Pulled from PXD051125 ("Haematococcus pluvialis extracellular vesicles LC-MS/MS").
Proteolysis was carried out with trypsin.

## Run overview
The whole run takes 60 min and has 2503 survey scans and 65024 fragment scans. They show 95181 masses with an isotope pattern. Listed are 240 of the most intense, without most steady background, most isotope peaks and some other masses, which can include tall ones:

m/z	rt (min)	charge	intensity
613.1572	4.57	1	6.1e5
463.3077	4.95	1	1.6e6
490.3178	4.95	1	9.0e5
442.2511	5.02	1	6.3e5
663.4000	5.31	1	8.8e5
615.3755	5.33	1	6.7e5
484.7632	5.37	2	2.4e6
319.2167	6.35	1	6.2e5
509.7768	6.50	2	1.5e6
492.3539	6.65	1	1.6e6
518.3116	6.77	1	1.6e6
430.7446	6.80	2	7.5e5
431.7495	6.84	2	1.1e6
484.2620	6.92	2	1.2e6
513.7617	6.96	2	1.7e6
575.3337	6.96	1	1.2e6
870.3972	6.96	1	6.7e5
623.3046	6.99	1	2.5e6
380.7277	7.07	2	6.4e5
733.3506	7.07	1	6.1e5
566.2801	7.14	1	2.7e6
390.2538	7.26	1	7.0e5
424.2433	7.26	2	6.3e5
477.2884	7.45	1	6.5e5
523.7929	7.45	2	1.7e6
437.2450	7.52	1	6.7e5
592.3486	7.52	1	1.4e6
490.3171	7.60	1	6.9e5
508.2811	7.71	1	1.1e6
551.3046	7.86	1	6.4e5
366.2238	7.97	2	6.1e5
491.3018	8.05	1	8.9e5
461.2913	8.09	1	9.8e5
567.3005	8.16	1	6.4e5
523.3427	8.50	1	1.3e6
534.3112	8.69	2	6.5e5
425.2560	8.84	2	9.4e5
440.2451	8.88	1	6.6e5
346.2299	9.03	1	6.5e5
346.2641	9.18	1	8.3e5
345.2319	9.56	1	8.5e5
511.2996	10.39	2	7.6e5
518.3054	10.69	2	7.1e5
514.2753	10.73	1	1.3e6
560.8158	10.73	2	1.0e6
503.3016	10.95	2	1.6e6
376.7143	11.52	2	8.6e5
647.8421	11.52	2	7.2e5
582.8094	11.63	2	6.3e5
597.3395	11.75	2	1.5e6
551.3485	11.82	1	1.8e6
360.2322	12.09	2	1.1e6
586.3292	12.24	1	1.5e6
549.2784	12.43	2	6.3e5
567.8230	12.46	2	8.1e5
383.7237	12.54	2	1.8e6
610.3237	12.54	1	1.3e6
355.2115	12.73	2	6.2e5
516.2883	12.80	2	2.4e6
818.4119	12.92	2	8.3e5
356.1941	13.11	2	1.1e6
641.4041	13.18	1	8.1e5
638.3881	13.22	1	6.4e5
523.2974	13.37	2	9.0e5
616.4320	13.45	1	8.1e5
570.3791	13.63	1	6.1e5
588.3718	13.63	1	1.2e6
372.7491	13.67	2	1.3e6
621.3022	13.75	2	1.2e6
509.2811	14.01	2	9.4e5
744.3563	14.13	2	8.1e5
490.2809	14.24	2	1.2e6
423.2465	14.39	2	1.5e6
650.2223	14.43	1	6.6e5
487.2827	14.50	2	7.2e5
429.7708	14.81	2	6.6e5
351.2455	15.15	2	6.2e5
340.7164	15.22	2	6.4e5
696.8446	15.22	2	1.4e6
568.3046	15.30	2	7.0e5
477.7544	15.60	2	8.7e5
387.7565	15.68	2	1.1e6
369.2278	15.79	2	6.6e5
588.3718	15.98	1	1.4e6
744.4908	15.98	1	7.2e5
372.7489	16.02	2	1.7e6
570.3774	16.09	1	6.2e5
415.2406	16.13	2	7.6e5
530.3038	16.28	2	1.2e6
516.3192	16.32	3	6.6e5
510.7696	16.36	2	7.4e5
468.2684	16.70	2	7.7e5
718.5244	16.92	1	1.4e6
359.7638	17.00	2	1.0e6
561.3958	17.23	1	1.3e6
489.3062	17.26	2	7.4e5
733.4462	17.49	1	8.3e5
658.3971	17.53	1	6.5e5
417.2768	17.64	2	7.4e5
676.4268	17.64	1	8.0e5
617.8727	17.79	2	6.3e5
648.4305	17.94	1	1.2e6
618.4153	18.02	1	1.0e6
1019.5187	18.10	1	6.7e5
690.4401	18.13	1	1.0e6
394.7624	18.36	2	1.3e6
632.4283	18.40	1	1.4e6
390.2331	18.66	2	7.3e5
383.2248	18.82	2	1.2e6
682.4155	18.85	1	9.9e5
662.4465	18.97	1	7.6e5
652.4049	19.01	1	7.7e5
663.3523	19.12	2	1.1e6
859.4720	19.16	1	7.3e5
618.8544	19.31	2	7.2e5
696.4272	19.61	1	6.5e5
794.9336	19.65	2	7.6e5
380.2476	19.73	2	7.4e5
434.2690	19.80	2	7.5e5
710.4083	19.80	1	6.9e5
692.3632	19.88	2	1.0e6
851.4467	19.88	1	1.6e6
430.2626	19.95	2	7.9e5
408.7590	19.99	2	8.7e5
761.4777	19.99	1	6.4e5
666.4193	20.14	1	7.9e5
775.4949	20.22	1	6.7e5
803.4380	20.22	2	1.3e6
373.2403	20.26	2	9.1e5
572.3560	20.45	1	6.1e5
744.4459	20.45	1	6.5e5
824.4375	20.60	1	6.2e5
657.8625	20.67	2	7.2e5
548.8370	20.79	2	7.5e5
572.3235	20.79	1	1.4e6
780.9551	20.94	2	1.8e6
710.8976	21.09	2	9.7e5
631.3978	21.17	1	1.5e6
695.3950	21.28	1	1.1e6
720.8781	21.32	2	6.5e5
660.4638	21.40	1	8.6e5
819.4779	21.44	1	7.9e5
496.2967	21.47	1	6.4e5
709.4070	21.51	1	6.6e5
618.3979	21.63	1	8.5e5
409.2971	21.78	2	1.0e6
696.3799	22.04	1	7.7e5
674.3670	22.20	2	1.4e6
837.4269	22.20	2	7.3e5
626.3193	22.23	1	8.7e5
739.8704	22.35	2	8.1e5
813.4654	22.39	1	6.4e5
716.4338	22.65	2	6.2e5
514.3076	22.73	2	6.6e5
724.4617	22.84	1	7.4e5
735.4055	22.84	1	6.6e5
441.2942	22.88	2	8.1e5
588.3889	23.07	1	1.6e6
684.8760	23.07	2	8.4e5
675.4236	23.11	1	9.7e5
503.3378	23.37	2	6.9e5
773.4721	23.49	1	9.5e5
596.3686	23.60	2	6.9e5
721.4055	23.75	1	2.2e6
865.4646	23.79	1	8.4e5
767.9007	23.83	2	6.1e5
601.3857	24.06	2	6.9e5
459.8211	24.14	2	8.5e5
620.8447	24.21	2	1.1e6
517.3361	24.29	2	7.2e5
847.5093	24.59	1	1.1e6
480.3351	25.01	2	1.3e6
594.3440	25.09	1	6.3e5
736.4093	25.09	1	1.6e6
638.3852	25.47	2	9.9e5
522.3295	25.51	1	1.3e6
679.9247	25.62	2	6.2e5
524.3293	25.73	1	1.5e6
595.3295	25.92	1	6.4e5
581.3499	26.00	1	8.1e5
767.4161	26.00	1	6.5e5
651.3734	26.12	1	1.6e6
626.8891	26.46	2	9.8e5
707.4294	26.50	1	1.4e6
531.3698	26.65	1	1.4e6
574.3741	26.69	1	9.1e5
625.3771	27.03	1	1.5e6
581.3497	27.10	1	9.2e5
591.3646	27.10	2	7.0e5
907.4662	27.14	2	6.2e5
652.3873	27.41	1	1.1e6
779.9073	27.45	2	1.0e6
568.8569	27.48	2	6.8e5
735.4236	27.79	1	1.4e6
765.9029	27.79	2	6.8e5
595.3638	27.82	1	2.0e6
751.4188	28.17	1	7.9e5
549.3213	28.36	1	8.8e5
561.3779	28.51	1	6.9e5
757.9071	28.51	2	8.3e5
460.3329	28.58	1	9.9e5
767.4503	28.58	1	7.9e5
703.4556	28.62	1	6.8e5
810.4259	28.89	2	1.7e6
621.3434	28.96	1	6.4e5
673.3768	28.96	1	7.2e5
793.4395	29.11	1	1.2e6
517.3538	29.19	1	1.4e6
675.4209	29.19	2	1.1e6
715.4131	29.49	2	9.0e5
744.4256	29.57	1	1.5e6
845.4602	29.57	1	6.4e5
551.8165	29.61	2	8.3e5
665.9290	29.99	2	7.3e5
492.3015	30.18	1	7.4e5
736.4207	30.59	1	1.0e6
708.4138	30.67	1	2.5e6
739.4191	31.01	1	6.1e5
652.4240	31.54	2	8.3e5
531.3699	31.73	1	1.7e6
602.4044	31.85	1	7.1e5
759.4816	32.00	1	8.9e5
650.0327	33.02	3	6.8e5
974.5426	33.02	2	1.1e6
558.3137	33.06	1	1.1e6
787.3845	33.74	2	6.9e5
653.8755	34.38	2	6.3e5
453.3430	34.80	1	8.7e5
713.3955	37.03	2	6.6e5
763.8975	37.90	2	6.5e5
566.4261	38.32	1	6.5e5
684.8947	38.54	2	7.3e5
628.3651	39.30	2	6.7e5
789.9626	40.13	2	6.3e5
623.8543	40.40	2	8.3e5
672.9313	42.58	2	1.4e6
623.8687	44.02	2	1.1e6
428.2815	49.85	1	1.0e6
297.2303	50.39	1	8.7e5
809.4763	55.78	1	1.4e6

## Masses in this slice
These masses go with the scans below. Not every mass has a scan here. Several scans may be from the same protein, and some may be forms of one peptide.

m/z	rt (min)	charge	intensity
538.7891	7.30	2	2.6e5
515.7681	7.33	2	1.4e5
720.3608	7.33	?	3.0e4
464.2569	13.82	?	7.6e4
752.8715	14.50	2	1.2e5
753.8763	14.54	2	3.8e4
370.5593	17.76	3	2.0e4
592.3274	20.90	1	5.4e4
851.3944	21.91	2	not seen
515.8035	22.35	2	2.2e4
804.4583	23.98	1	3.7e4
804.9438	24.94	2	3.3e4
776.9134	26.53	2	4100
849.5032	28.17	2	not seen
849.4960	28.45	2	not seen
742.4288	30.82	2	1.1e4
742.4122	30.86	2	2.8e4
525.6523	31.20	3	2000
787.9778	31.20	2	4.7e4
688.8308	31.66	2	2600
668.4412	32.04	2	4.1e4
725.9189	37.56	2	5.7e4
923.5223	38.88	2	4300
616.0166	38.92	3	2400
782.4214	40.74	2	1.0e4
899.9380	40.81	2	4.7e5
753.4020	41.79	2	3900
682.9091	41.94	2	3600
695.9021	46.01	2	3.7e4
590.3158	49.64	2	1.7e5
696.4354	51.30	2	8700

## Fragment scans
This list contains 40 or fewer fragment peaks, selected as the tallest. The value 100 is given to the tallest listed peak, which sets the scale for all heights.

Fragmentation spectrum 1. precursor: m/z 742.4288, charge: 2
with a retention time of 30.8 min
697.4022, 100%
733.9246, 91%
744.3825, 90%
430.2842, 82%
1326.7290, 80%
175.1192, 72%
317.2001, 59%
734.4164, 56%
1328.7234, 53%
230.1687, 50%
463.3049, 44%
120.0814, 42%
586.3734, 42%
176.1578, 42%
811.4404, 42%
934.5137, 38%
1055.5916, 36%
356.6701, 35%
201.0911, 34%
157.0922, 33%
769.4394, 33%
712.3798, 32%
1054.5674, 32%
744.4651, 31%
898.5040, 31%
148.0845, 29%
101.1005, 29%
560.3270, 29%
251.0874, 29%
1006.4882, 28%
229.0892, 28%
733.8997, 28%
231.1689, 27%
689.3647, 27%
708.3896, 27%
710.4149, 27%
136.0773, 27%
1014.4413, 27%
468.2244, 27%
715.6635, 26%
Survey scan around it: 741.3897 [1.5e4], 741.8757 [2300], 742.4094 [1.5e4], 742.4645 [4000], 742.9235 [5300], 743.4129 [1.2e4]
Annotated peaks:
imm(F): 120.0814
whole tag: 230.1687
b1: 317.2001
b2: 430.2842
y2: 463.3049
b4: 586.3734
y4: 697.4022
b6-H2O: 769.4394
y5: 811.4404
b7: 934.5137
y8: 1054.5674
Assignment: [TMT6plex]-SIGVSNFSSK[TMT6plex]
Confidence: 99%

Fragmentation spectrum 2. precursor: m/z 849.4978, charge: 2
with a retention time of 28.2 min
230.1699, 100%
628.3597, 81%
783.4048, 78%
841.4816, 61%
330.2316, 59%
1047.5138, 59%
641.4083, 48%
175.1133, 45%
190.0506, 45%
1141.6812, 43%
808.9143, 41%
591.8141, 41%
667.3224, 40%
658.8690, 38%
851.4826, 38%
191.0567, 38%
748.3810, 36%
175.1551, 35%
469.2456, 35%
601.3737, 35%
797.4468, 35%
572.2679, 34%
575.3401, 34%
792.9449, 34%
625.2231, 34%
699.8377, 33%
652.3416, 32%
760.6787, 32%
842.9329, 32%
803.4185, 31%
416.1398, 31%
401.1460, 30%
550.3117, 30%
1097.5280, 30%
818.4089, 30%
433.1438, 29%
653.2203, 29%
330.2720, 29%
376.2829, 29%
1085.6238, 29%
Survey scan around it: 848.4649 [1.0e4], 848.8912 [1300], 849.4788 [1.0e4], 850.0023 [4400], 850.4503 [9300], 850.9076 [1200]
Annotated peaks:
whole tag: 230.1699
a1: 330.2316
y1: 376.2829
b5: 628.3597
y9: 1141.6812
Assignment: [TMT6plex]-QAGAAPVNIAAEK[TMT6plex]
Confidence: 90%

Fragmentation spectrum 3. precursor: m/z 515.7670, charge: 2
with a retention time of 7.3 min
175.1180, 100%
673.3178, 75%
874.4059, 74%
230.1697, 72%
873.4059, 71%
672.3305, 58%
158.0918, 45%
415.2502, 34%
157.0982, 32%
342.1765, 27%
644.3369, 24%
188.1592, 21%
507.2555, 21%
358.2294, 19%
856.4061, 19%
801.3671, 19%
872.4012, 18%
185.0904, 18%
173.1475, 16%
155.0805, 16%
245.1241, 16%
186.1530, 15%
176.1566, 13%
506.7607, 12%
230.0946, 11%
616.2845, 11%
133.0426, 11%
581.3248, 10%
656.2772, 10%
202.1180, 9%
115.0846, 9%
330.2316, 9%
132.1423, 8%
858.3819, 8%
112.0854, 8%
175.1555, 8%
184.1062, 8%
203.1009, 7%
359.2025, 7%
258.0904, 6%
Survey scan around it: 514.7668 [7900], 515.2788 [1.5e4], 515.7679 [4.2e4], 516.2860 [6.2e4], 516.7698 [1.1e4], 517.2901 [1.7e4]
Annotated peaks:
imm(R-NH3): 112.0854
imm(C(cam)): 133.0426
int(GP): 155.0805
int(PS-CO): 157.0982
y1-NH3: 158.0918
y1: 175.1180
int(PS): 185.0904
int(PC[Carbamidomethyl]-CO): 230.0946
whole tag: 230.1697
y2-NH3: 245.1241
int(PC[Carbamidomethyl]): 258.0904
a1: 330.2316
y3-NH3: 342.1765
b1: 358.2294
y3: 359.2025
b2: 415.2502
p-H2O²⁺: 506.7607
p-NH3²⁺: 507.2555
y5: 616.2845
a4: 644.3369
y6-NH3: 656.2772
b4: 672.3305
y6: 673.3178
b6: 856.4061
Assignment: [TMT6plex]-QGPC[Carbamidomethyl]PSR
Confidence: 40%

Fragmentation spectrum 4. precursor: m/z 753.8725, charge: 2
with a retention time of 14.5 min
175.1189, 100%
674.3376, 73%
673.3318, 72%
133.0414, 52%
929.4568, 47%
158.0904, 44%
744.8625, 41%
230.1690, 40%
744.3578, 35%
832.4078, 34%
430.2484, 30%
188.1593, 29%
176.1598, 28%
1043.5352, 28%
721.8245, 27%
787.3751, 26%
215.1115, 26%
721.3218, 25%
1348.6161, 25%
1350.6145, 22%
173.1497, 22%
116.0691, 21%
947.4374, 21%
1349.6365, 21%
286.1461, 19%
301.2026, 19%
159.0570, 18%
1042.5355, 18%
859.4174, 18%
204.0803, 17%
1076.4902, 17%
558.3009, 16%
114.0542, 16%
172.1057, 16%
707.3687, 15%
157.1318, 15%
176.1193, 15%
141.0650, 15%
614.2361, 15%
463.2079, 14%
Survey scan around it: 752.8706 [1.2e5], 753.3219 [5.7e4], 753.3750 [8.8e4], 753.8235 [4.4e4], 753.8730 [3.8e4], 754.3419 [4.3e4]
Annotated peaks:
imm(C(cam)): 133.0414
y1-NH3: 158.0904
y1: 175.1189
y2-NH3: 215.1115
whole tag: 230.1690
y3-NH3: 286.1461
b1: 301.2026
b2: 430.2484
y4: 463.2079
b3: 558.3009
b4: 673.3318
b4+i: 674.3376
p-NH3²⁺: 744.3578
p-NH3²⁺+i: 744.8625
b5: 787.3751
y8: 832.4078
b7: 929.4568
y9: 947.4374
b8: 1042.5355
b8+i: 1043.5352
Assignment: [TMT6plex]-AEQDNAALC[Carbamidomethyl]AGR as its M+2 isotope
Confidence: 99%

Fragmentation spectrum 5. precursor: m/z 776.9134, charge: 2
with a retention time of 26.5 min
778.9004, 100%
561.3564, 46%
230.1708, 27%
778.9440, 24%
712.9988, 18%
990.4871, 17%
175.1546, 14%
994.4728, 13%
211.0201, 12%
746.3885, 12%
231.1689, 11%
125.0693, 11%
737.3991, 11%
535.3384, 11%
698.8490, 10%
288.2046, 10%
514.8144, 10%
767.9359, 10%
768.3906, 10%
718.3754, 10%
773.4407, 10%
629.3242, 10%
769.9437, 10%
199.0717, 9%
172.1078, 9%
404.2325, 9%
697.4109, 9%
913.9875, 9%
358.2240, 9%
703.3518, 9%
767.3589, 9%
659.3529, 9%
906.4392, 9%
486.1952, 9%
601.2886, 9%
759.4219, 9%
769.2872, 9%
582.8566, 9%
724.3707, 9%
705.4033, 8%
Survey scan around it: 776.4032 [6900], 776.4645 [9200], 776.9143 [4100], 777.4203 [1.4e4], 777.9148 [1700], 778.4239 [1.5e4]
Annotated peaks:
whole tag: 230.1708
a3: 535.3384
y4: 561.3564
y5-NH3: 659.3529
p-NH3²⁺: 768.3906
y6: 773.4407
y8: 990.4871
Assignment: [TMT6plex]-YGLC[Carbamidomethyl]GPN[Deamidated]GAGK[TMT6plex]
Confidence: 45%

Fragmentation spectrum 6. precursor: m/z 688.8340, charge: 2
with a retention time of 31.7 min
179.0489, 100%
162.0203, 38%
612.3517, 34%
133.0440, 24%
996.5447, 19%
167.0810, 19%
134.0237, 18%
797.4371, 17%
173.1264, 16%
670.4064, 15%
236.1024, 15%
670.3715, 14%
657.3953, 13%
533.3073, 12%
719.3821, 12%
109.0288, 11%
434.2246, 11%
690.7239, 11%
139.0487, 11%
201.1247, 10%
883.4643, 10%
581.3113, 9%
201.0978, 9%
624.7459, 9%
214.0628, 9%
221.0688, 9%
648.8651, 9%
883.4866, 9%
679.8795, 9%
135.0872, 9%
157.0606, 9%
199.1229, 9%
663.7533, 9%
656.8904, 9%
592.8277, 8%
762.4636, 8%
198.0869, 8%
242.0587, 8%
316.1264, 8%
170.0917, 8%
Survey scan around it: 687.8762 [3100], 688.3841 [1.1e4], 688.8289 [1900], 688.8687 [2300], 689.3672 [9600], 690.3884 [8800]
Annotated peaks:
imm(C(cam)): 133.0440
y1: 179.0489
b4: 612.3517
b7: 883.4643
b8: 996.5447
Assignment: [TMT6plex]-IGPDPSSIDSC[Carbamidomethyl]
Confidence: 50%

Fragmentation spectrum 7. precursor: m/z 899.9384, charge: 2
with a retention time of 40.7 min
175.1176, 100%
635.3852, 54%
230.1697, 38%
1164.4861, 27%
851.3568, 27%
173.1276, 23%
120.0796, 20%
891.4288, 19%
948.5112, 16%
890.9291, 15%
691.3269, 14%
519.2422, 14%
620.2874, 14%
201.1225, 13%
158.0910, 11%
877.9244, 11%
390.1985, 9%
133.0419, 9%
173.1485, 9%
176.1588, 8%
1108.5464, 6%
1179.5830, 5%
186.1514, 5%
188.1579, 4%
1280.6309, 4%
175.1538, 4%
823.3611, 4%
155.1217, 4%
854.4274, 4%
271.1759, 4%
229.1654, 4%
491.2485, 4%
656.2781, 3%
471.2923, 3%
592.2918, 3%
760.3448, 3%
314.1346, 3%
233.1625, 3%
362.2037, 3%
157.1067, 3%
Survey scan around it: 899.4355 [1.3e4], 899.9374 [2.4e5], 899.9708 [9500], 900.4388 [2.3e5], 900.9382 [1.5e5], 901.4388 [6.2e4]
Annotated peaks:
imm(F): 120.0796
imm(C(cam)): 133.0419
y1-H2O: 157.1067
y1-NH3: 158.0910
int(LS-CO): 173.1276
y1: 175.1176
int(LS): 201.1225
whole tag: 230.1697
y2-NH3: 271.1759
int(PTD): 314.1346
a1: 362.2037
b1: 390.1985
y4-NH3: 471.2923
a2: 491.2485
b2: 519.2422
a3: 592.2918
b3: 620.2874
y5: 635.3852
b4: 691.3269
a5: 823.3611
b5: 851.3568
p-H2O²⁺: 890.9291
p-NH3²⁺: 891.4288
y8: 948.5112
y9: 1108.5464
b8: 1164.4861
y10: 1179.5830
y11: 1280.6309
Assignment: [TMT6plex]-C[Carbamidomethyl]ETAC[Carbamidomethyl]PTDFLSIR
Confidence: 99%

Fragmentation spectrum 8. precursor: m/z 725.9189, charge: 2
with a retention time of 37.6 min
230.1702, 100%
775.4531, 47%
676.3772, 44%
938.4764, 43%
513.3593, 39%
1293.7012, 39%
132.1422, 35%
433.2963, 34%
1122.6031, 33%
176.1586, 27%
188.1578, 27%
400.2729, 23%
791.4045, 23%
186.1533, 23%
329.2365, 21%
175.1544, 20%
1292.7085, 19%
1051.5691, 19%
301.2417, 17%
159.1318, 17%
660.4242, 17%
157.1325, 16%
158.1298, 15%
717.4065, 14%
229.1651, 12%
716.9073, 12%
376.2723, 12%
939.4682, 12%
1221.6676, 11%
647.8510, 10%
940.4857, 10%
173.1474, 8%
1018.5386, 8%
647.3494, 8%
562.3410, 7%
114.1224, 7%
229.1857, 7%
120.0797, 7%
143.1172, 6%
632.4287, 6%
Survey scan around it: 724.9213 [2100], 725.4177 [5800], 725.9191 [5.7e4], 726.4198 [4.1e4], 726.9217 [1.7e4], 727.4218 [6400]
Annotated peaks:
imm(F): 120.0797
whole tag: 230.1702
a1: 301.2417
b1: 329.2365
y1: 376.2723
b2: 400.2729
y2: 433.2963
b3: 513.3593
y3: 562.3410
a4: 632.4287
b4: 660.4242
y4: 676.3772
p-H2O²⁺: 716.9073
p-NH3²⁺: 717.4065
b5: 775.4531
y5: 791.4045
y6: 938.4764
b7: 1018.5386
y7: 1051.5691
y8: 1122.6031
Assignment: [TMT6plex]-VALFDNEGK[TMT6plex]
Confidence: 99%

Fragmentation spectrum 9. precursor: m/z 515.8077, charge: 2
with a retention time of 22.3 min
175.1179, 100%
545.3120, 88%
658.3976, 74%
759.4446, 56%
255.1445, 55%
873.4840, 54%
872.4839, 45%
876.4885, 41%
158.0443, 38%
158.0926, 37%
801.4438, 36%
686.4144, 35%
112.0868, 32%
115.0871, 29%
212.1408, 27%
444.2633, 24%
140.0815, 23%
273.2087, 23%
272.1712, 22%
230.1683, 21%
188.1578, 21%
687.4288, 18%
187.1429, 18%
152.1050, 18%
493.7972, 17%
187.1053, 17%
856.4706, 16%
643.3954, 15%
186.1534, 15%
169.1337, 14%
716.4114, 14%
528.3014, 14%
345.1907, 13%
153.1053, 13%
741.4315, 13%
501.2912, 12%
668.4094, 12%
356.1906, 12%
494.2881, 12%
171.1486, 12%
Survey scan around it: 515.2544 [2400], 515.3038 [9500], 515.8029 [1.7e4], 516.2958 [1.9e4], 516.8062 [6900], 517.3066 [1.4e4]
Annotated peaks:
imm(R-NH3): 112.0868
y1-NH3: 158.0926
y1: 175.1179
whole tag: 230.1683
y2-NH3: 255.1445
y2: 272.1712
b1: 345.1907
y3-NH3: 356.1906
b2: 444.2633
b3: 545.3120
b4: 658.3976
y6-H2O: 668.4094
y6: 686.4144
b5-H2O: 741.4315
b5: 759.4446
Assignment: [TMT6plex]-DVTLTPR
Confidence: 80%

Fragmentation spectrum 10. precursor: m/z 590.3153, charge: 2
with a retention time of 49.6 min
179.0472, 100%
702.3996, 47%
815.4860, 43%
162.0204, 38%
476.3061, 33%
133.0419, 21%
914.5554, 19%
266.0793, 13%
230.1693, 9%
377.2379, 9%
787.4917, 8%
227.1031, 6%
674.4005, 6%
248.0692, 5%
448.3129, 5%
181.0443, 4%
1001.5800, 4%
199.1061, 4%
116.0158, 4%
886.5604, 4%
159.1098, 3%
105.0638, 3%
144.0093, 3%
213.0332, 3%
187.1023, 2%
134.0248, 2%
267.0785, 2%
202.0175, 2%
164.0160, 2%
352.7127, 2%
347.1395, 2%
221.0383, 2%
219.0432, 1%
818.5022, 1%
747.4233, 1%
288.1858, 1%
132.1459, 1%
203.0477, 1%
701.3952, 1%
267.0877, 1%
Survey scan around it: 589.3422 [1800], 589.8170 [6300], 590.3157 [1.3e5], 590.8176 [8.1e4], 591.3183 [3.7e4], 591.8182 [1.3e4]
Annotated peaks:
imm(C(cam)): 133.0419
y1: 179.0472
int(PE-CO): 199.1061
int(PE): 227.1031
whole tag: 230.1693
y2-H2O: 248.0692
y2: 266.0793
y3-H2O: 347.1395
b1: 377.2379
a2: 448.3129
b2: 476.3061
a4: 674.4005
b4: 702.3996
a5: 787.4917
b5: 815.4860
a6: 886.5604
b6: 914.5554
b7: 1001.5800
Assignment: [TMT6plex]-FVPELVSC[Carbamidomethyl]
Confidence: 99%

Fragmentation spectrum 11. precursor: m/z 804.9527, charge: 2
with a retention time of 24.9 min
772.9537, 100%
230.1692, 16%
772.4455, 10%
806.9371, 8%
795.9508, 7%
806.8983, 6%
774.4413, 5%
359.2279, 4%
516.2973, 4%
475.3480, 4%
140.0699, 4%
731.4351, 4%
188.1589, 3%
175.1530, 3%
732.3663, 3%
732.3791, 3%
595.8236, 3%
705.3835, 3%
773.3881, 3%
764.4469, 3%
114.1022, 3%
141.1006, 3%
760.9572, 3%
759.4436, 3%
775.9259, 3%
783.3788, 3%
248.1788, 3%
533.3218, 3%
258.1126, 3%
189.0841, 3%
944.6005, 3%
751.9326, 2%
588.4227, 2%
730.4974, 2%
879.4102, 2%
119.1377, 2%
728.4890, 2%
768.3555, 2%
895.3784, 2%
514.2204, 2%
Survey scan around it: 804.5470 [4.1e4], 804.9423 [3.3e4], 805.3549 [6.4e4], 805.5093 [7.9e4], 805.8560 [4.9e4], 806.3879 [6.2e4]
Annotated peaks:
whole tag: 230.1692
y2: 475.3480
b4: 516.2973
y3: 588.4227
y5: 730.4974
b6: 732.3663
p-CH4SO²⁺: 772.9537
p-H2O²⁺: 795.9508
b7: 879.4102
Assignment: [TMT6plex]-AGSASEM[Oxidation]AALVK[TMT6plex]
Confidence: 90%

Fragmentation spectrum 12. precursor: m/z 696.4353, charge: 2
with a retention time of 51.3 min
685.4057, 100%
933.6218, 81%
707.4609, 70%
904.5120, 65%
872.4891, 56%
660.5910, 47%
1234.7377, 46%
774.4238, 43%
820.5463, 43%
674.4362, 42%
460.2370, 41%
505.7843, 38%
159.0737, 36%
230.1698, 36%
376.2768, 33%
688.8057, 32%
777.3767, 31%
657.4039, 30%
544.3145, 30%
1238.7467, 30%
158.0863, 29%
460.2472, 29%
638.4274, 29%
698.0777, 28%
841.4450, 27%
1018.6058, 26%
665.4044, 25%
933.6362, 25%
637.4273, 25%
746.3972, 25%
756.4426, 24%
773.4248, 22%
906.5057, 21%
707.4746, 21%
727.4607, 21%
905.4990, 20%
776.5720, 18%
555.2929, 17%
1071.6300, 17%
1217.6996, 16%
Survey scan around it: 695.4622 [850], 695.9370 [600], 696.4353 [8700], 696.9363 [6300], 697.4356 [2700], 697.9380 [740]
Annotated peaks:
whole tag: 230.1698
y1: 376.2768
b3-NH3: 555.2929
b4: 685.4057
y4: 707.4609
b5: 756.4426
y5: 820.5463
y6: 933.6362
Assignment: [TMT6plex]-NDLIAFLK[TMT6plex]
Confidence: 98%

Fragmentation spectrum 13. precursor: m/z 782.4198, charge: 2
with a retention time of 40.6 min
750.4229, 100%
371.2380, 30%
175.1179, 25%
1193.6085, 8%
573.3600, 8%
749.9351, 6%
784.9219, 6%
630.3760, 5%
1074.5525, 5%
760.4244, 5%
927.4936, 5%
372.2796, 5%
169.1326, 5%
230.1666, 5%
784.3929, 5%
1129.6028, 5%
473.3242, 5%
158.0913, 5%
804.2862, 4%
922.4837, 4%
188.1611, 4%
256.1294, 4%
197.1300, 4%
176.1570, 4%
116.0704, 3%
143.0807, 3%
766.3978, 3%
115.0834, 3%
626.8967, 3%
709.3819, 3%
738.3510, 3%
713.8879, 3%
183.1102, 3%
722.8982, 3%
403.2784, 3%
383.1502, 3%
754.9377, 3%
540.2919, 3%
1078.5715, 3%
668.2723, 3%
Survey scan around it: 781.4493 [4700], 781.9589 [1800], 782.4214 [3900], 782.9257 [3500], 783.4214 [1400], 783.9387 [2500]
Annotated peaks:
y1-NH3: 158.0913
y1: 175.1179
whole tag: 230.1666
y3: 371.2380
b3-CH4SO: 573.3600
b4-CH4SO: 630.3760
p-CH4SO²⁺: 750.4229
b6: 922.4837
y9: 927.4936
y10: 1074.5525
b8: 1078.5715
b9-CH4SO: 1129.6028
b9: 1193.6085
Assignment: [TMT6plex]-M[Oxidation]IFGVEGVDPVR
Confidence: 99%

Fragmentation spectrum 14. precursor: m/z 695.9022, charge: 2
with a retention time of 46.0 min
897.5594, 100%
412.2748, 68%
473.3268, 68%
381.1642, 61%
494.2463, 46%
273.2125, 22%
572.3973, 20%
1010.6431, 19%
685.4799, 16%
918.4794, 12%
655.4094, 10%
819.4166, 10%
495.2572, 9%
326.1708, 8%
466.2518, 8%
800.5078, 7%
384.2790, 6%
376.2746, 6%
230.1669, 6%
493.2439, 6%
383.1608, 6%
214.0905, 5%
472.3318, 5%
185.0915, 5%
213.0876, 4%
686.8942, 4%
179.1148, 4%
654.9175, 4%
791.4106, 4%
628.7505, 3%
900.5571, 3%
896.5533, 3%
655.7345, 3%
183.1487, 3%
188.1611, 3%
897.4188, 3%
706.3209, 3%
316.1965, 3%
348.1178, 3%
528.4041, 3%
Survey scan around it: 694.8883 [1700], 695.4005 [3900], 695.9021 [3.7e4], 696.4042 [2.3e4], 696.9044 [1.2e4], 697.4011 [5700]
Annotated peaks:
int(PD-CO): 185.0915
int(PD): 213.0876
int(LPD): 326.1708
y1: 376.2746
b1: 381.1642
a2: 466.2518
y2: 473.3268
b2: 494.2463
y3: 572.3973
y4: 685.4799
p-H2O²⁺: 686.8942
b4: 706.3209
a5: 791.4106
y5: 800.5078
b5: 819.4166
y6: 897.5594
b6: 918.4794
y7: 1010.6431
Assignment: [TMT6plex]-C[Trioxidation]LPDIVPK[TMT6plex]
Confidence: 90%

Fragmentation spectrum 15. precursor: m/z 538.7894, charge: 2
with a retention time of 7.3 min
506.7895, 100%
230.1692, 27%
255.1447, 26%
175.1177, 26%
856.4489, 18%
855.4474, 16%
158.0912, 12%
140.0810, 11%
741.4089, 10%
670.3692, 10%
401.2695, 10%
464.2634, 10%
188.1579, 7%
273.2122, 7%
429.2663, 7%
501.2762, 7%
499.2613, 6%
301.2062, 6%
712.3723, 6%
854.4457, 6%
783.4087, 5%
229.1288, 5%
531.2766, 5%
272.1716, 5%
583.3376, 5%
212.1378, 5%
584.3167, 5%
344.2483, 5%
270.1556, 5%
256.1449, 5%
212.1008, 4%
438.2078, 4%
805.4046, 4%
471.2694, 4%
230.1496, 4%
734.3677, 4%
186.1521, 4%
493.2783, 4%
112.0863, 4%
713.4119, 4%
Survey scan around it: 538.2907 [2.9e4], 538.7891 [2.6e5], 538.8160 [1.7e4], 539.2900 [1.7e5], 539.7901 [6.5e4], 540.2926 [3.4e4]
Annotated peaks:
imm(R-NH3): 112.0863
y1-NH3: 158.0912
y1: 175.1177
whole tag: 230.1692
y2-NH3: 255.1447
y2: 272.1716
a1: 273.2122
b1: 301.2062
a2: 401.2695
b2: 429.2663
y5: 501.2762
p-CH4SO²⁺: 506.7895
b4-CH4SO: 583.3376
y6-CH4SO: 584.3167
b5-CH4SO: 670.3692
y7-CH4SO: 712.3723
b5: 734.3677
b6-CH4SO: 741.4089
b6: 805.4046
Assignment: [TMT6plex]-AQM[Oxidation]ASAPR
Confidence: 99%

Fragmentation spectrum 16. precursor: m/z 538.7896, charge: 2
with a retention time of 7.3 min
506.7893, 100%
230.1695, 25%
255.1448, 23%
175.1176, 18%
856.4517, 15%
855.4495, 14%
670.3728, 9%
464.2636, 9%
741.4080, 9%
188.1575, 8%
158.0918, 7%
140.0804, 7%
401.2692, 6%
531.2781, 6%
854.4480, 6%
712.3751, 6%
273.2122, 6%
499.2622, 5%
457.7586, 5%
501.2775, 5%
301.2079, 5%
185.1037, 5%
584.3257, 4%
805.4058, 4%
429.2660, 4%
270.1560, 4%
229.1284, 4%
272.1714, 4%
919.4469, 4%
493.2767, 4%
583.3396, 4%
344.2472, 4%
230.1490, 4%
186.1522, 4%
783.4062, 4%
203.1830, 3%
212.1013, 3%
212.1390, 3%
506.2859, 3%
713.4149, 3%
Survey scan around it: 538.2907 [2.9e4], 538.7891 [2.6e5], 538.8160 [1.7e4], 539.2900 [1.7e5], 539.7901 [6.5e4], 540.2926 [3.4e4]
Same precursor as scan 15 and at about the same time. Shared peaks include that scan's b1, b2, b6, y1, y2 and y5.
Annotated peaks:
y1-NH3: 158.0918
y1: 175.1176
whole tag: 230.1695
y2-NH3: 255.1448
y2: 272.1714
a1: 273.2122
b1: 301.2079
a2: 401.2692
b2: 429.2660
y5: 501.2775
p-CH4SO²⁺: 506.7893
b4-CH4SO: 583.3396
b5-CH4SO: 670.3728
y7-CH4SO: 712.3751
b6-CH4SO: 741.4080
b6: 805.4058
Assignment: [TMT6plex]-AQM[Oxidation]ASAPR
Confidence: 99%

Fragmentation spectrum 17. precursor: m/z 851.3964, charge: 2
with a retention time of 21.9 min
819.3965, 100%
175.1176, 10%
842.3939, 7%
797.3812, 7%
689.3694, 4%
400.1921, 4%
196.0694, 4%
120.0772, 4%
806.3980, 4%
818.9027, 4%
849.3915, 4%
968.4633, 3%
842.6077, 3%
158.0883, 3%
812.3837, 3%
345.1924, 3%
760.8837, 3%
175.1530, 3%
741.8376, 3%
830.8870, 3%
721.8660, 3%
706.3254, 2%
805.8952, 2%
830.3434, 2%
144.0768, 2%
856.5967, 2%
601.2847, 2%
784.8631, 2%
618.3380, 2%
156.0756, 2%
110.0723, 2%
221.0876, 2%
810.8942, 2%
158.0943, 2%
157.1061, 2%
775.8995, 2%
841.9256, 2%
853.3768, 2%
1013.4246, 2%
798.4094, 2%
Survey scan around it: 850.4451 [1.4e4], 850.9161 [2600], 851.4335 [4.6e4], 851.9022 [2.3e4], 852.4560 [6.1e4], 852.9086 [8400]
Annotated peaks:
imm(F): 120.0772
y1-H2O: 157.1061
y1-NH3: 158.0943
y1: 175.1176
b1: 345.1924
b5: 689.3694
y6: 706.3254
p-CH4SO²⁺: 819.3965
p-H2O²⁺: 842.3939
b6: 849.3915
y8: 1013.4246
Assignment: [TMT6plex]-DATTAC[Carbamidomethyl]FM[Oxidation]VNGNR
Confidence: 99%

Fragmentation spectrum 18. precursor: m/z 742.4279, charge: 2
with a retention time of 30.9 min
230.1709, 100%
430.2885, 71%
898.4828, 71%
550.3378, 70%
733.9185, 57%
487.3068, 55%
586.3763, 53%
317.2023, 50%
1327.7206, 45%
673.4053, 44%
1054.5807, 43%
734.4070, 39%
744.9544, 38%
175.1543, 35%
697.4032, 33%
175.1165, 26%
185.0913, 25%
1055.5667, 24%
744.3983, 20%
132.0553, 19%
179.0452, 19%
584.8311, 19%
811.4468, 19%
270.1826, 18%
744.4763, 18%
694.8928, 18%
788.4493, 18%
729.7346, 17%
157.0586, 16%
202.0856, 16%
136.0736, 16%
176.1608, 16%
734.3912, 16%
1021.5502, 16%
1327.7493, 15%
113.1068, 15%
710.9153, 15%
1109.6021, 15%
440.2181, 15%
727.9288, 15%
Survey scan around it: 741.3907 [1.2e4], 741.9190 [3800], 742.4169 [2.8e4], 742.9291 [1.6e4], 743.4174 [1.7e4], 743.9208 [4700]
Same precursor as scan 1 and at about the same time. The peaks in common include that scan's b1, b2, b4, y4, y5 and y8.
Annotated peaks:
whole tag: 230.1709
int(IGV): 270.1826
b1: 317.2023
b2: 430.2885
b3: 487.3068
y3: 550.3378
b4: 586.3763
b5: 673.4053
y4: 697.4032
p-NH3²⁺: 733.9185
y5: 811.4468
y6: 898.4828
b8: 1021.5502
y8: 1054.5807
Assignment: [TMT6plex]-SIGVSNFSSK[TMT6plex]
Confidence: 99%

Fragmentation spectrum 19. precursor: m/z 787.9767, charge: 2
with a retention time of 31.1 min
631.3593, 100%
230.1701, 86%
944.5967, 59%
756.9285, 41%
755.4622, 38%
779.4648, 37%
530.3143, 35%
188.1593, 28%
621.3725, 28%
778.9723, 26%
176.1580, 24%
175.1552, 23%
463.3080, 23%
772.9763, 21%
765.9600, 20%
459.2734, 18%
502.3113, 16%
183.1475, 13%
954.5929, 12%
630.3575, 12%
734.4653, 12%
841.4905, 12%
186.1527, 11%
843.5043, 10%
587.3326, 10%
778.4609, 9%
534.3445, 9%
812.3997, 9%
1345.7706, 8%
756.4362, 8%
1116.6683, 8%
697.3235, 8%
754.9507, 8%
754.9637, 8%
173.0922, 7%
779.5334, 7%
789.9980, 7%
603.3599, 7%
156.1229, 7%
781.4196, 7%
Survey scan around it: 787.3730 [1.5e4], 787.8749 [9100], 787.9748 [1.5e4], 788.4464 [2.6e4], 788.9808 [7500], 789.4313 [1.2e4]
Annotated peaks:
int(AT): 173.0922
whole tag: 230.1701
b2: 459.2734
y2: 463.3080
a3: 502.3113
b3: 530.3143
y3: 534.3445
y4-H2O: 603.3599
y4: 621.3725
b4: 631.3593
y5: 734.4653
p-H2O²⁺: 778.9723
p-NH3²⁺: 779.4648
b6: 841.4905
y7: 944.5967
b7: 954.5929
y9: 1116.6683
Assignment: [TMT6plex]-TQATPLLSASK[TMT6plex]
Confidence: 99%

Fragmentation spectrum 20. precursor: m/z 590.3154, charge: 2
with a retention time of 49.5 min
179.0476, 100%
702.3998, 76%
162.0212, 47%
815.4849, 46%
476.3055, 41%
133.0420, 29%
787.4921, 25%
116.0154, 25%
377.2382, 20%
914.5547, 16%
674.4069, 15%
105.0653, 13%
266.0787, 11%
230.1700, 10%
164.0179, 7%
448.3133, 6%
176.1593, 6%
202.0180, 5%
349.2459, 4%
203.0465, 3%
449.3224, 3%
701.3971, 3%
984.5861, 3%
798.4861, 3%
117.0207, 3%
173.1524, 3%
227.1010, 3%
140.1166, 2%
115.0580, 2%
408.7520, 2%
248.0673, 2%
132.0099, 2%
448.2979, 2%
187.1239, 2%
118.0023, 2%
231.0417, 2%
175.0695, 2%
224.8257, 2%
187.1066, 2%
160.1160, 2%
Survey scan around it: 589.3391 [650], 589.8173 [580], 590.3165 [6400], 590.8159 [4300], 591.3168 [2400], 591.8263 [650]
Same precursor as scan 10 and at about the same time. Recurring here: that scan's b1, b2, b4, b5, b6, y1 and y2.
Annotated peaks:
imm(C(cam)): 133.0420
y1: 179.0476
int(VS): 187.1066
int(PE): 227.1010
whole tag: 230.1700
y2-H2O: 248.0673
y2: 266.0787
a1: 349.2459
b1: 377.2382
a2: 448.3133
b2: 476.3055
a4: 674.4069
b4: 702.3998
a5: 787.4921
b5: 815.4849
b6: 914.5547
Assignment: [TMT6plex]-FVPELVSC[Carbamidomethyl]
Confidence: 99%

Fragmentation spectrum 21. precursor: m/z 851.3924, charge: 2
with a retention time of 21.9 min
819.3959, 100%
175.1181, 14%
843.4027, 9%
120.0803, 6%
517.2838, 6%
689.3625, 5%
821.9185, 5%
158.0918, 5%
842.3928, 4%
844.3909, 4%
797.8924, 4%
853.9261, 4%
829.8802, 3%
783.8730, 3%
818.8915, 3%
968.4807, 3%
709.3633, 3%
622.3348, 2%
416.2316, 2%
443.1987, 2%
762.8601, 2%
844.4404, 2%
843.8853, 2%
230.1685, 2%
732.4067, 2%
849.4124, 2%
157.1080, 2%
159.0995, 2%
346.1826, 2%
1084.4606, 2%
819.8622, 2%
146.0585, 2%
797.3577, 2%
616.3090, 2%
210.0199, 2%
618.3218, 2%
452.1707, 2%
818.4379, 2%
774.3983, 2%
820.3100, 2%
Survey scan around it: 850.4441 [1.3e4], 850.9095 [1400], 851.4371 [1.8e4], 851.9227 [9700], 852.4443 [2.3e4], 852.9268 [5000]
Annotated peaks:
imm(F): 120.0803
y1-H2O: 157.1080
y1-NH3: 158.0918
y1: 175.1181
whole tag: 230.1685
y3: 346.1826
b2: 416.2316
y4-NH3: 443.1987
b3: 517.2838
b4: 618.3218
b5: 689.3625
p-CH4SO²⁺: 819.3959
p-H2O²⁺: 842.3928
y9: 1084.4606
Assignment: [TMT6plex]-DATTAC[Carbamidomethyl]FM[Oxidation]VNGNR
Confidence: 99%

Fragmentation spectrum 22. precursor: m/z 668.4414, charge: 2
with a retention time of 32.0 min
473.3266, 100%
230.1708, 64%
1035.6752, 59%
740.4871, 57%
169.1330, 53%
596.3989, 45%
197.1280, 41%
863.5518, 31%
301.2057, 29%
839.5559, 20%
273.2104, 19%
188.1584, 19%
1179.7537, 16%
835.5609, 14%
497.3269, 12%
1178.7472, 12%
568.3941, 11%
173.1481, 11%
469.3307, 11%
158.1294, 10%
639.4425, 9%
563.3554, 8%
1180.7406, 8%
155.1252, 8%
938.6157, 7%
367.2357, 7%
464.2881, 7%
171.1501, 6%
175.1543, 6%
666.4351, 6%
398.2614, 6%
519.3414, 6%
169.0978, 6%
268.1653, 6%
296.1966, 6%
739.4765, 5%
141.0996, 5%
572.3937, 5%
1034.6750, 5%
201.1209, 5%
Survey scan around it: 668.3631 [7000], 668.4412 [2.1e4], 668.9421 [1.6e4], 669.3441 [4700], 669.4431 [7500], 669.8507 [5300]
Annotated peaks:
int(AP): 169.0978
int(PV-CO): 169.1330
int(PV): 197.1280
whole tag: 230.1708
int(VAP): 268.1653
a1: 273.2104
int(PVV): 296.1966
b1: 301.2057
int(PVVA): 367.2357
b2: 398.2614
int(PVVAP): 464.2881
a3: 469.3307
y2: 473.3266
b3: 497.3269
int(PVVAPV): 563.3554
y3: 572.3937
b4: 596.3989
y5: 740.4871
a7: 835.5609
y6: 839.5559
b7: 863.5518
y7: 938.6157
y8: 1035.6752
Assignment: [TMT6plex]-APVVAPVPK[TMT6plex]
Confidence: 90%

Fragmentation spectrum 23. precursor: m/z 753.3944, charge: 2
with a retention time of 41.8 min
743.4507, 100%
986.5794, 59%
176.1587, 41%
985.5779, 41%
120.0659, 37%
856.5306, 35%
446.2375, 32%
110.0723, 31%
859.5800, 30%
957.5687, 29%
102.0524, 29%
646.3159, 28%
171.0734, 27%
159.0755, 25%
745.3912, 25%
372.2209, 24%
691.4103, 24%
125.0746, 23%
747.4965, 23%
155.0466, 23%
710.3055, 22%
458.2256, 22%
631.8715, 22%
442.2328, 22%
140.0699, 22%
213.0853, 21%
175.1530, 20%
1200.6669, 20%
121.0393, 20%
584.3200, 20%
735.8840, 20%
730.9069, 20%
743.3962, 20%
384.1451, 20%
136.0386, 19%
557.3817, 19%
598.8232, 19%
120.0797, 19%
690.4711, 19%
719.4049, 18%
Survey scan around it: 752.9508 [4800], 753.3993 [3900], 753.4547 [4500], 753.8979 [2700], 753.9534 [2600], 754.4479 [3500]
Annotated peaks:
y1: 120.0659
y2-H2O: 159.0755
int(LETN): 458.2256
b3: 557.3817
b5: 743.4507
b6: 856.5306
b7: 985.5779
b9: 1200.6669
Assignment: [TMT6plex]-LLTGELETNEGT
Confidence: 99%

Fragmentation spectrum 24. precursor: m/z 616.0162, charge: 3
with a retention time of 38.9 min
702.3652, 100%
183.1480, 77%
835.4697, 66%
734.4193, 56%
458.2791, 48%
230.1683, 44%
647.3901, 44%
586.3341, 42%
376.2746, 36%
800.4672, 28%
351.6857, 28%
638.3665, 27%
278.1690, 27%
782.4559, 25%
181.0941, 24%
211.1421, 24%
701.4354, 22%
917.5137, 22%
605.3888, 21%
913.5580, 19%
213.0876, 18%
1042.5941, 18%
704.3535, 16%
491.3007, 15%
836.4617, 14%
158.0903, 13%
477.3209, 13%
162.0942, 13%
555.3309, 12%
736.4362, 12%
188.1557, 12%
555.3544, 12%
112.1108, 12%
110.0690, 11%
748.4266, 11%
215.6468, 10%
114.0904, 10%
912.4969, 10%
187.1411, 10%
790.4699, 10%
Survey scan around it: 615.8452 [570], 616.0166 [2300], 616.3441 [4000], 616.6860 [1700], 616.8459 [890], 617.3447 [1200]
Annotated peaks:
whole tag: 230.1683
y1: 376.2746
b2: 458.2791
y2: 491.3007
b3: 555.3309
b4-CH4SO: 638.3665
y4: 647.3901
b4: 702.3652
y5: 734.4193
y6: 835.4697
b6: 912.4969
y7-NH3: 917.5137
Assignment: [TMT6plex]-DIPM[Oxidation]PLVTSGVDK[TMT6plex]
Confidence: 99%

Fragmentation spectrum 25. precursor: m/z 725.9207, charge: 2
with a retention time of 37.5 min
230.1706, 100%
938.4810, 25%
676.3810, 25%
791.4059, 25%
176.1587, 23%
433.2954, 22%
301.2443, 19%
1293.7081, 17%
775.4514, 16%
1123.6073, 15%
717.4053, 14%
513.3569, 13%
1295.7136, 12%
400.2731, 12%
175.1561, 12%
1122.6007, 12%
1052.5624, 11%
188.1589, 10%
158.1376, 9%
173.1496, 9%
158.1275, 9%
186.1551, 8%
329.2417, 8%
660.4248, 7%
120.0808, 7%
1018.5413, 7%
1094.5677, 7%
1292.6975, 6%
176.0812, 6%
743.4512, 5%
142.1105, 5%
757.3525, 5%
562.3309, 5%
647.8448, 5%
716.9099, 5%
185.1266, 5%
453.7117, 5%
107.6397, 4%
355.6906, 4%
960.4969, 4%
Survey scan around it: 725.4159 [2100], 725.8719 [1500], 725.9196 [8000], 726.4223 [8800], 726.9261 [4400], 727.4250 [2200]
Same precursor as scan 8 and at about the same time. Recurring here: scan 8's b5, b7, y2, y3, y4, y5, y6 and y8.
Annotated peaks:
imm(F): 120.0808
int(AL): 185.1266
whole tag: 230.1706
a1: 301.2443
b1: 329.2417
b2: 400.2731
y2: 433.2954
b3: 513.3569
y3: 562.3309
b4: 660.4248
y4: 676.3810
p-H2O²⁺: 716.9099
p-NH3²⁺: 717.4053
b5: 775.4514
y5: 791.4059
y6: 938.4810
b7: 1018.5413
y8: 1122.6007
y8+i: 1123.6073
Assignment: [TMT6plex]-VALFDNEGK[TMT6plex]
Confidence: 99%

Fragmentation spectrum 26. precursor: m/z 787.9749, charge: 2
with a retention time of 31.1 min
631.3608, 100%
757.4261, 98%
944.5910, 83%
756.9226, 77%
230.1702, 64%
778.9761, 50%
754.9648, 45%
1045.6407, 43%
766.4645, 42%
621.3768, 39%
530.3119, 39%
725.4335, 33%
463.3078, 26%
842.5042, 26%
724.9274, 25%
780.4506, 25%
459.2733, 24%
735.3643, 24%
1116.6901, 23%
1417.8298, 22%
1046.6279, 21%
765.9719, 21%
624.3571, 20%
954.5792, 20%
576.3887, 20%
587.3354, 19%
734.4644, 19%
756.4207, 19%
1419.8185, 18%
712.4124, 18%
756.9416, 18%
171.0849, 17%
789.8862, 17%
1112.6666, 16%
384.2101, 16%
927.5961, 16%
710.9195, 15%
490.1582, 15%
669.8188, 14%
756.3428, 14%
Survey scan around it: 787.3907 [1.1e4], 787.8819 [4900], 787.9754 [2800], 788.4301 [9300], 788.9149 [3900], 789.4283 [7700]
The same precursor as scan 19 and at about the same time. Shared peaks include scan 19's b3, b4, b7, y2, y4, y5, y7 and y9.
Annotated peaks:
whole tag: 230.1702
b2: 459.2733
y2: 463.3078
b3: 530.3119
y4: 621.3768
b4: 631.3608
y5: 734.4644
p-H2O²⁺: 778.9761
y7: 944.5910
b7: 954.5792
y8: 1045.6407
b9: 1112.6666
y9: 1116.6901
Assignment: [TMT6plex]-TQATPLLSASK[TMT6plex]
Confidence: 99%

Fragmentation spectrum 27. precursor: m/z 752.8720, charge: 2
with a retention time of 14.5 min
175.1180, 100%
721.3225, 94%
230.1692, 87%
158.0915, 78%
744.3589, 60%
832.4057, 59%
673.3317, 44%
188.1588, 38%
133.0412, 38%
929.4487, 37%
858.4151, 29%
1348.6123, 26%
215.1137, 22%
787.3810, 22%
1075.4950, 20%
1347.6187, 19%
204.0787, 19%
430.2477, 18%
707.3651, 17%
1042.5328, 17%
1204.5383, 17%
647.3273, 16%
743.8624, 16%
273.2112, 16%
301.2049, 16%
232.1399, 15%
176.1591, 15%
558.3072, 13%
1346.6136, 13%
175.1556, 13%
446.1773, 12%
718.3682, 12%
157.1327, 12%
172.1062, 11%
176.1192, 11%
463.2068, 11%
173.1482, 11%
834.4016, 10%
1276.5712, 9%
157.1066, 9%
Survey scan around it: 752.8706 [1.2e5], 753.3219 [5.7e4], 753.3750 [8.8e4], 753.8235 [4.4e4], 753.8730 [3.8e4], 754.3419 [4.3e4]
Annotated peaks:
imm(C(cam)): 133.0412
y1-H2O: 157.1066
y1-NH3: 158.0915
y1: 175.1180
y1+i: 176.1192
y2-NH3: 215.1137
whole tag: 230.1692
y2: 232.1399
a1: 273.2112
b1: 301.2049
b2: 430.2477
y4-NH3: 446.1773
y4: 463.2068
b3: 558.3072
y6: 647.3273
b4: 673.3317
y7: 718.3682
p-H2O²⁺: 743.8624
p-NH3²⁺: 744.3589
b5: 787.3810
y8: 832.4057
b6: 858.4151
b7: 929.4487
b8: 1042.5328
y10: 1075.4950
y11: 1204.5383
Assignment: [TMT6plex]-AEQDNAALC[Carbamidomethyl]AGR
Confidence: 99%

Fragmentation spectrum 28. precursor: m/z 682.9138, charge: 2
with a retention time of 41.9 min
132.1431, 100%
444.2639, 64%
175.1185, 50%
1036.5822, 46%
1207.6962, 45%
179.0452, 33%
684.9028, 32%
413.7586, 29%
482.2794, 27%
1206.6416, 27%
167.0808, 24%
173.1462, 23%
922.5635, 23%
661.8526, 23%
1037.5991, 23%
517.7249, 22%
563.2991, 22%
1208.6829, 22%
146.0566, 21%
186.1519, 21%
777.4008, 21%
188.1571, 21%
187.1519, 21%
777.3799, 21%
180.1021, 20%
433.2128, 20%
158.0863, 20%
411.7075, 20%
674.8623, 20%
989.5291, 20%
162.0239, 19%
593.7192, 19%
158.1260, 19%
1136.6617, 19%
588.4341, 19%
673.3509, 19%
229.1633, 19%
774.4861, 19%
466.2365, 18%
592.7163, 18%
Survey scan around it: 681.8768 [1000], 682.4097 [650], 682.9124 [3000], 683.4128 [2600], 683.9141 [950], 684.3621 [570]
Annotated peaks:
b2: 444.2639
y3: 588.4341
y5: 774.4861
b5: 777.4008
y7: 1036.5822
Assignment: [TMT6plex]-VDFGEVIK[TMT6plex]
Confidence: 98%

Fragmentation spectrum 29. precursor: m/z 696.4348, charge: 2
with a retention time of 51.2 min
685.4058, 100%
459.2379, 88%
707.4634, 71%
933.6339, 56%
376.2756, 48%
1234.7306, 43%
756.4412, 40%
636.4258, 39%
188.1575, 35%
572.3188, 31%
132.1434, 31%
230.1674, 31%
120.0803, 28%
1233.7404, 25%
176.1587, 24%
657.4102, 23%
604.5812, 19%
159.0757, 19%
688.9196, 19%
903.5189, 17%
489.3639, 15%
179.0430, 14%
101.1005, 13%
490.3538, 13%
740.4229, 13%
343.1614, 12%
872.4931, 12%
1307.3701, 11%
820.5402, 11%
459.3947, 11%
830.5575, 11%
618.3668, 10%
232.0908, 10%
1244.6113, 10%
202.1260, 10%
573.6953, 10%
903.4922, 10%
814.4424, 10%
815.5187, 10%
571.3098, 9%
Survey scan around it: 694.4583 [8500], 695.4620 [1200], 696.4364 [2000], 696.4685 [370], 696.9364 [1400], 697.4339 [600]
The same precursor as scan 12 and at about the same time. Shared peaks include that scan's b4, b5, y1, y4, y5 and y6.
Annotated peaks:
imm(F): 120.0803
whole tag: 230.1674
y1: 376.2756
b2: 459.2379
y2: 489.3639
b3: 572.3188
y3: 636.4258
a4: 657.4102
b4: 685.4058
y4: 707.4634
b5: 756.4412
y5: 820.5402
b6: 903.5189
y6: 933.6339
Assignment: [TMT6plex]-NDLIAFLK[TMT6plex]
Confidence: 99%

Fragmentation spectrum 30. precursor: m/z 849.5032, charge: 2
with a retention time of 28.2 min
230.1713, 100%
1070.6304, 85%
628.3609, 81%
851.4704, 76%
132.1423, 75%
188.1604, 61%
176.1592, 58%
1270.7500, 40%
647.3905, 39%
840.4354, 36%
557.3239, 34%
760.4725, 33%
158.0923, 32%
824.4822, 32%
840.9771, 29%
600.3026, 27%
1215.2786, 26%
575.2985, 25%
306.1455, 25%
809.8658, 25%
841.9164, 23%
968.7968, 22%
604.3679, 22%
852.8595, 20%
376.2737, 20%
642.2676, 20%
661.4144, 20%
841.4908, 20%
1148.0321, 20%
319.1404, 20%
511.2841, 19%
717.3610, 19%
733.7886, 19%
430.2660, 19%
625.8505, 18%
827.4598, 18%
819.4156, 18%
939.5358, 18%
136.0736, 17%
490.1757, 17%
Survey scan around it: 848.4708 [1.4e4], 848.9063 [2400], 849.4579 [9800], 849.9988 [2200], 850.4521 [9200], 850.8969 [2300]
Annotated peaks:
whole tag: 230.1713
y1: 376.2737
b4: 557.3239
b5: 628.3609
y4: 647.3905
y5: 760.4725
b7: 824.4822
p-NH3²⁺: 840.9771
y8: 1070.6304
Assignment: [TMT6plex]-QAGAAPVNIAAEK[TMT6plex]
Confidence: 99%

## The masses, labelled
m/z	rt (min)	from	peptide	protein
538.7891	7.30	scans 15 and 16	[TMT6plex]-AQM[Oxidation]ASAPR	psaC
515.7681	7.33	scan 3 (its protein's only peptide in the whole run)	[TMT6plex]-QGPC[Carbamidomethyl]PSR (only a guess)	Uncharacterized protein (A0A699ZQL3), if the peptide is right (rests on one peptide)
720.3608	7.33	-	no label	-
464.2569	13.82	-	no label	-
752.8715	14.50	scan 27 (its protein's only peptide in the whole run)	[TMT6plex]-AEQDNAALC[Carbamidomethyl]AGR	UspA domain-containing protein (A0A699YZZ8) (rests on one peptide)
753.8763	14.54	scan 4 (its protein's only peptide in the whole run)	[TMT6plex]-AEQDNAALC[Carbamidomethyl]AGR as its M+2 isotope	UspA domain-containing protein (A0A699YZZ8) (rests on one peptide)
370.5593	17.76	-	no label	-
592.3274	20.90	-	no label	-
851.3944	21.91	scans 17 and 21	[TMT6plex]-DATTAC[Carbamidomethyl]FM[Oxidation]VNGNR	Elongation factor 3 (A0A699ZAE7)
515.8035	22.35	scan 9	[TMT6plex]-DVTLTPR (uncertain)	D-lactate dehydrogenase (cytochrome) (A0A6A0AFJ1), if the peptide is right
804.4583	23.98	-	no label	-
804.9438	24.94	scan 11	[TMT6plex]-AGSASEM[Oxidation]AALVK[TMT6plex]	Elongation factor 3 (A0A699ZAE7)
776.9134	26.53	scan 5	[TMT6plex]-YGLC[Carbamidomethyl]GPN[Deamidated]GAGK[TMT6plex] (only a guess)	Elongation factor 3 (A0A699ZAE7), if the peptide is right
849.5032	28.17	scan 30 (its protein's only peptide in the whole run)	[TMT6plex]-QAGAAPVNIAAEK[TMT6plex]	Plus3 domain-containing protein (A0A699ZVC9) (rests on one peptide)
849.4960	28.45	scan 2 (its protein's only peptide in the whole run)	[TMT6plex]-QAGAAPVNIAAEK[TMT6plex]	Plus3 domain-containing protein (A0A699ZVC9) (rests on one peptide)
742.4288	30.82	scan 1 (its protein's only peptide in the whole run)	[TMT6plex]-SIGVSNFSSK[TMT6plex]	Low CO2-induced aldose reductase (A0A699ZY83) (rests on one peptide)
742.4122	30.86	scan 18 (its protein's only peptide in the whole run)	[TMT6plex]-SIGVSNFSSK[TMT6plex]	Low CO2-induced aldose reductase (A0A699ZY83) (rests on one peptide)
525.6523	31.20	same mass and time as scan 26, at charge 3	[TMT6plex]-TQATPLLSASK[TMT6plex]	Uncharacterized protein (A0A6A0A9G0)
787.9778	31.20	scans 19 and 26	[TMT6plex]-TQATPLLSASK[TMT6plex]	Uncharacterized protein (A0A6A0A9G0)
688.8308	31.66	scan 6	[TMT6plex]-IGPDPSSIDSC[Carbamidomethyl] (uncertain)	D-lactate dehydrogenase (cytochrome) (A0A6A0AFJ1), if the peptide is right
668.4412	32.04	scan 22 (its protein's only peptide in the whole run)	[TMT6plex]-APVVAPVPK[TMT6plex]	Cyclic nucleotide-binding domain-containing protein (A0A699YV66) (rests on one peptide)
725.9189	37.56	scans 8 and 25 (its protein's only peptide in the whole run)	[TMT6plex]-VALFDNEGK[TMT6plex]	CBS domain-containing protein (A0A699ZDW1) (rests on one peptide)
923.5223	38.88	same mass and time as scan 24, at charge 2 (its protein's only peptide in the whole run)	[TMT6plex]-DIPM[Oxidation]PLVTSGVDK[TMT6plex]	Elongator complex protein 3 (A0A699Z493) (rests on one peptide)
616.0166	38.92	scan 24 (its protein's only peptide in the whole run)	[TMT6plex]-DIPM[Oxidation]PLVTSGVDK[TMT6plex]	Elongator complex protein 3 (A0A699Z493) (rests on one peptide)
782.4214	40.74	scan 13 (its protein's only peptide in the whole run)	[TMT6plex]-M[Oxidation]IFGVEGVDPVR	ABC transporter domain-containing protein (A0A699YLV3) (rests on one peptide)
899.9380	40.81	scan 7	[TMT6plex]-C[Carbamidomethyl]ETAC[Carbamidomethyl]PTDFLSIR	psaC
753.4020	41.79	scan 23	[TMT6plex]-LLTGELETNEGT	Elongation factor 3 (A0A699ZAE7)
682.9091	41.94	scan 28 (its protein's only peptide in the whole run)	[TMT6plex]-VDFGEVIK[TMT6plex]	Phosphoglucan, water dikinase, chloroplastic (A0A699Z644) (rests on one peptide)
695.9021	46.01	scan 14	[TMT6plex]-C[Trioxidation]LPDIVPK[TMT6plex]	Elongation factor 3 (A0A699ZAE7)
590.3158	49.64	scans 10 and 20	[TMT6plex]-FVPELVSC[Carbamidomethyl]	Elongation factor 3 (A0A699ZAE7)
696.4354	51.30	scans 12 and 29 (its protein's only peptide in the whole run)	[TMT6plex]-NDLIAFLK[TMT6plex]	Cytochrome c (A0A699ZA90) (rests on one peptide)

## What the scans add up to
- Scans 7, 15 and 16: 2 peptides of Photosystem I iron-sulfur center (psaC, A0A0S2ICM7, Haematococcus lacustris). These scans cover residues 37-44 and 54-66 of its 81 residues.
- Scans 10, 11, 14, 17, 20, 21 and 23: 5 peptides of Elongation factor 3 (HaLaN_15471, A0A699ZAE7, Haematococcus lacustris). These scans cover residues 24-35, 163-170, 188-200, 205-212 and 707-718 of its 838 residues. Scan 5 may belong here too.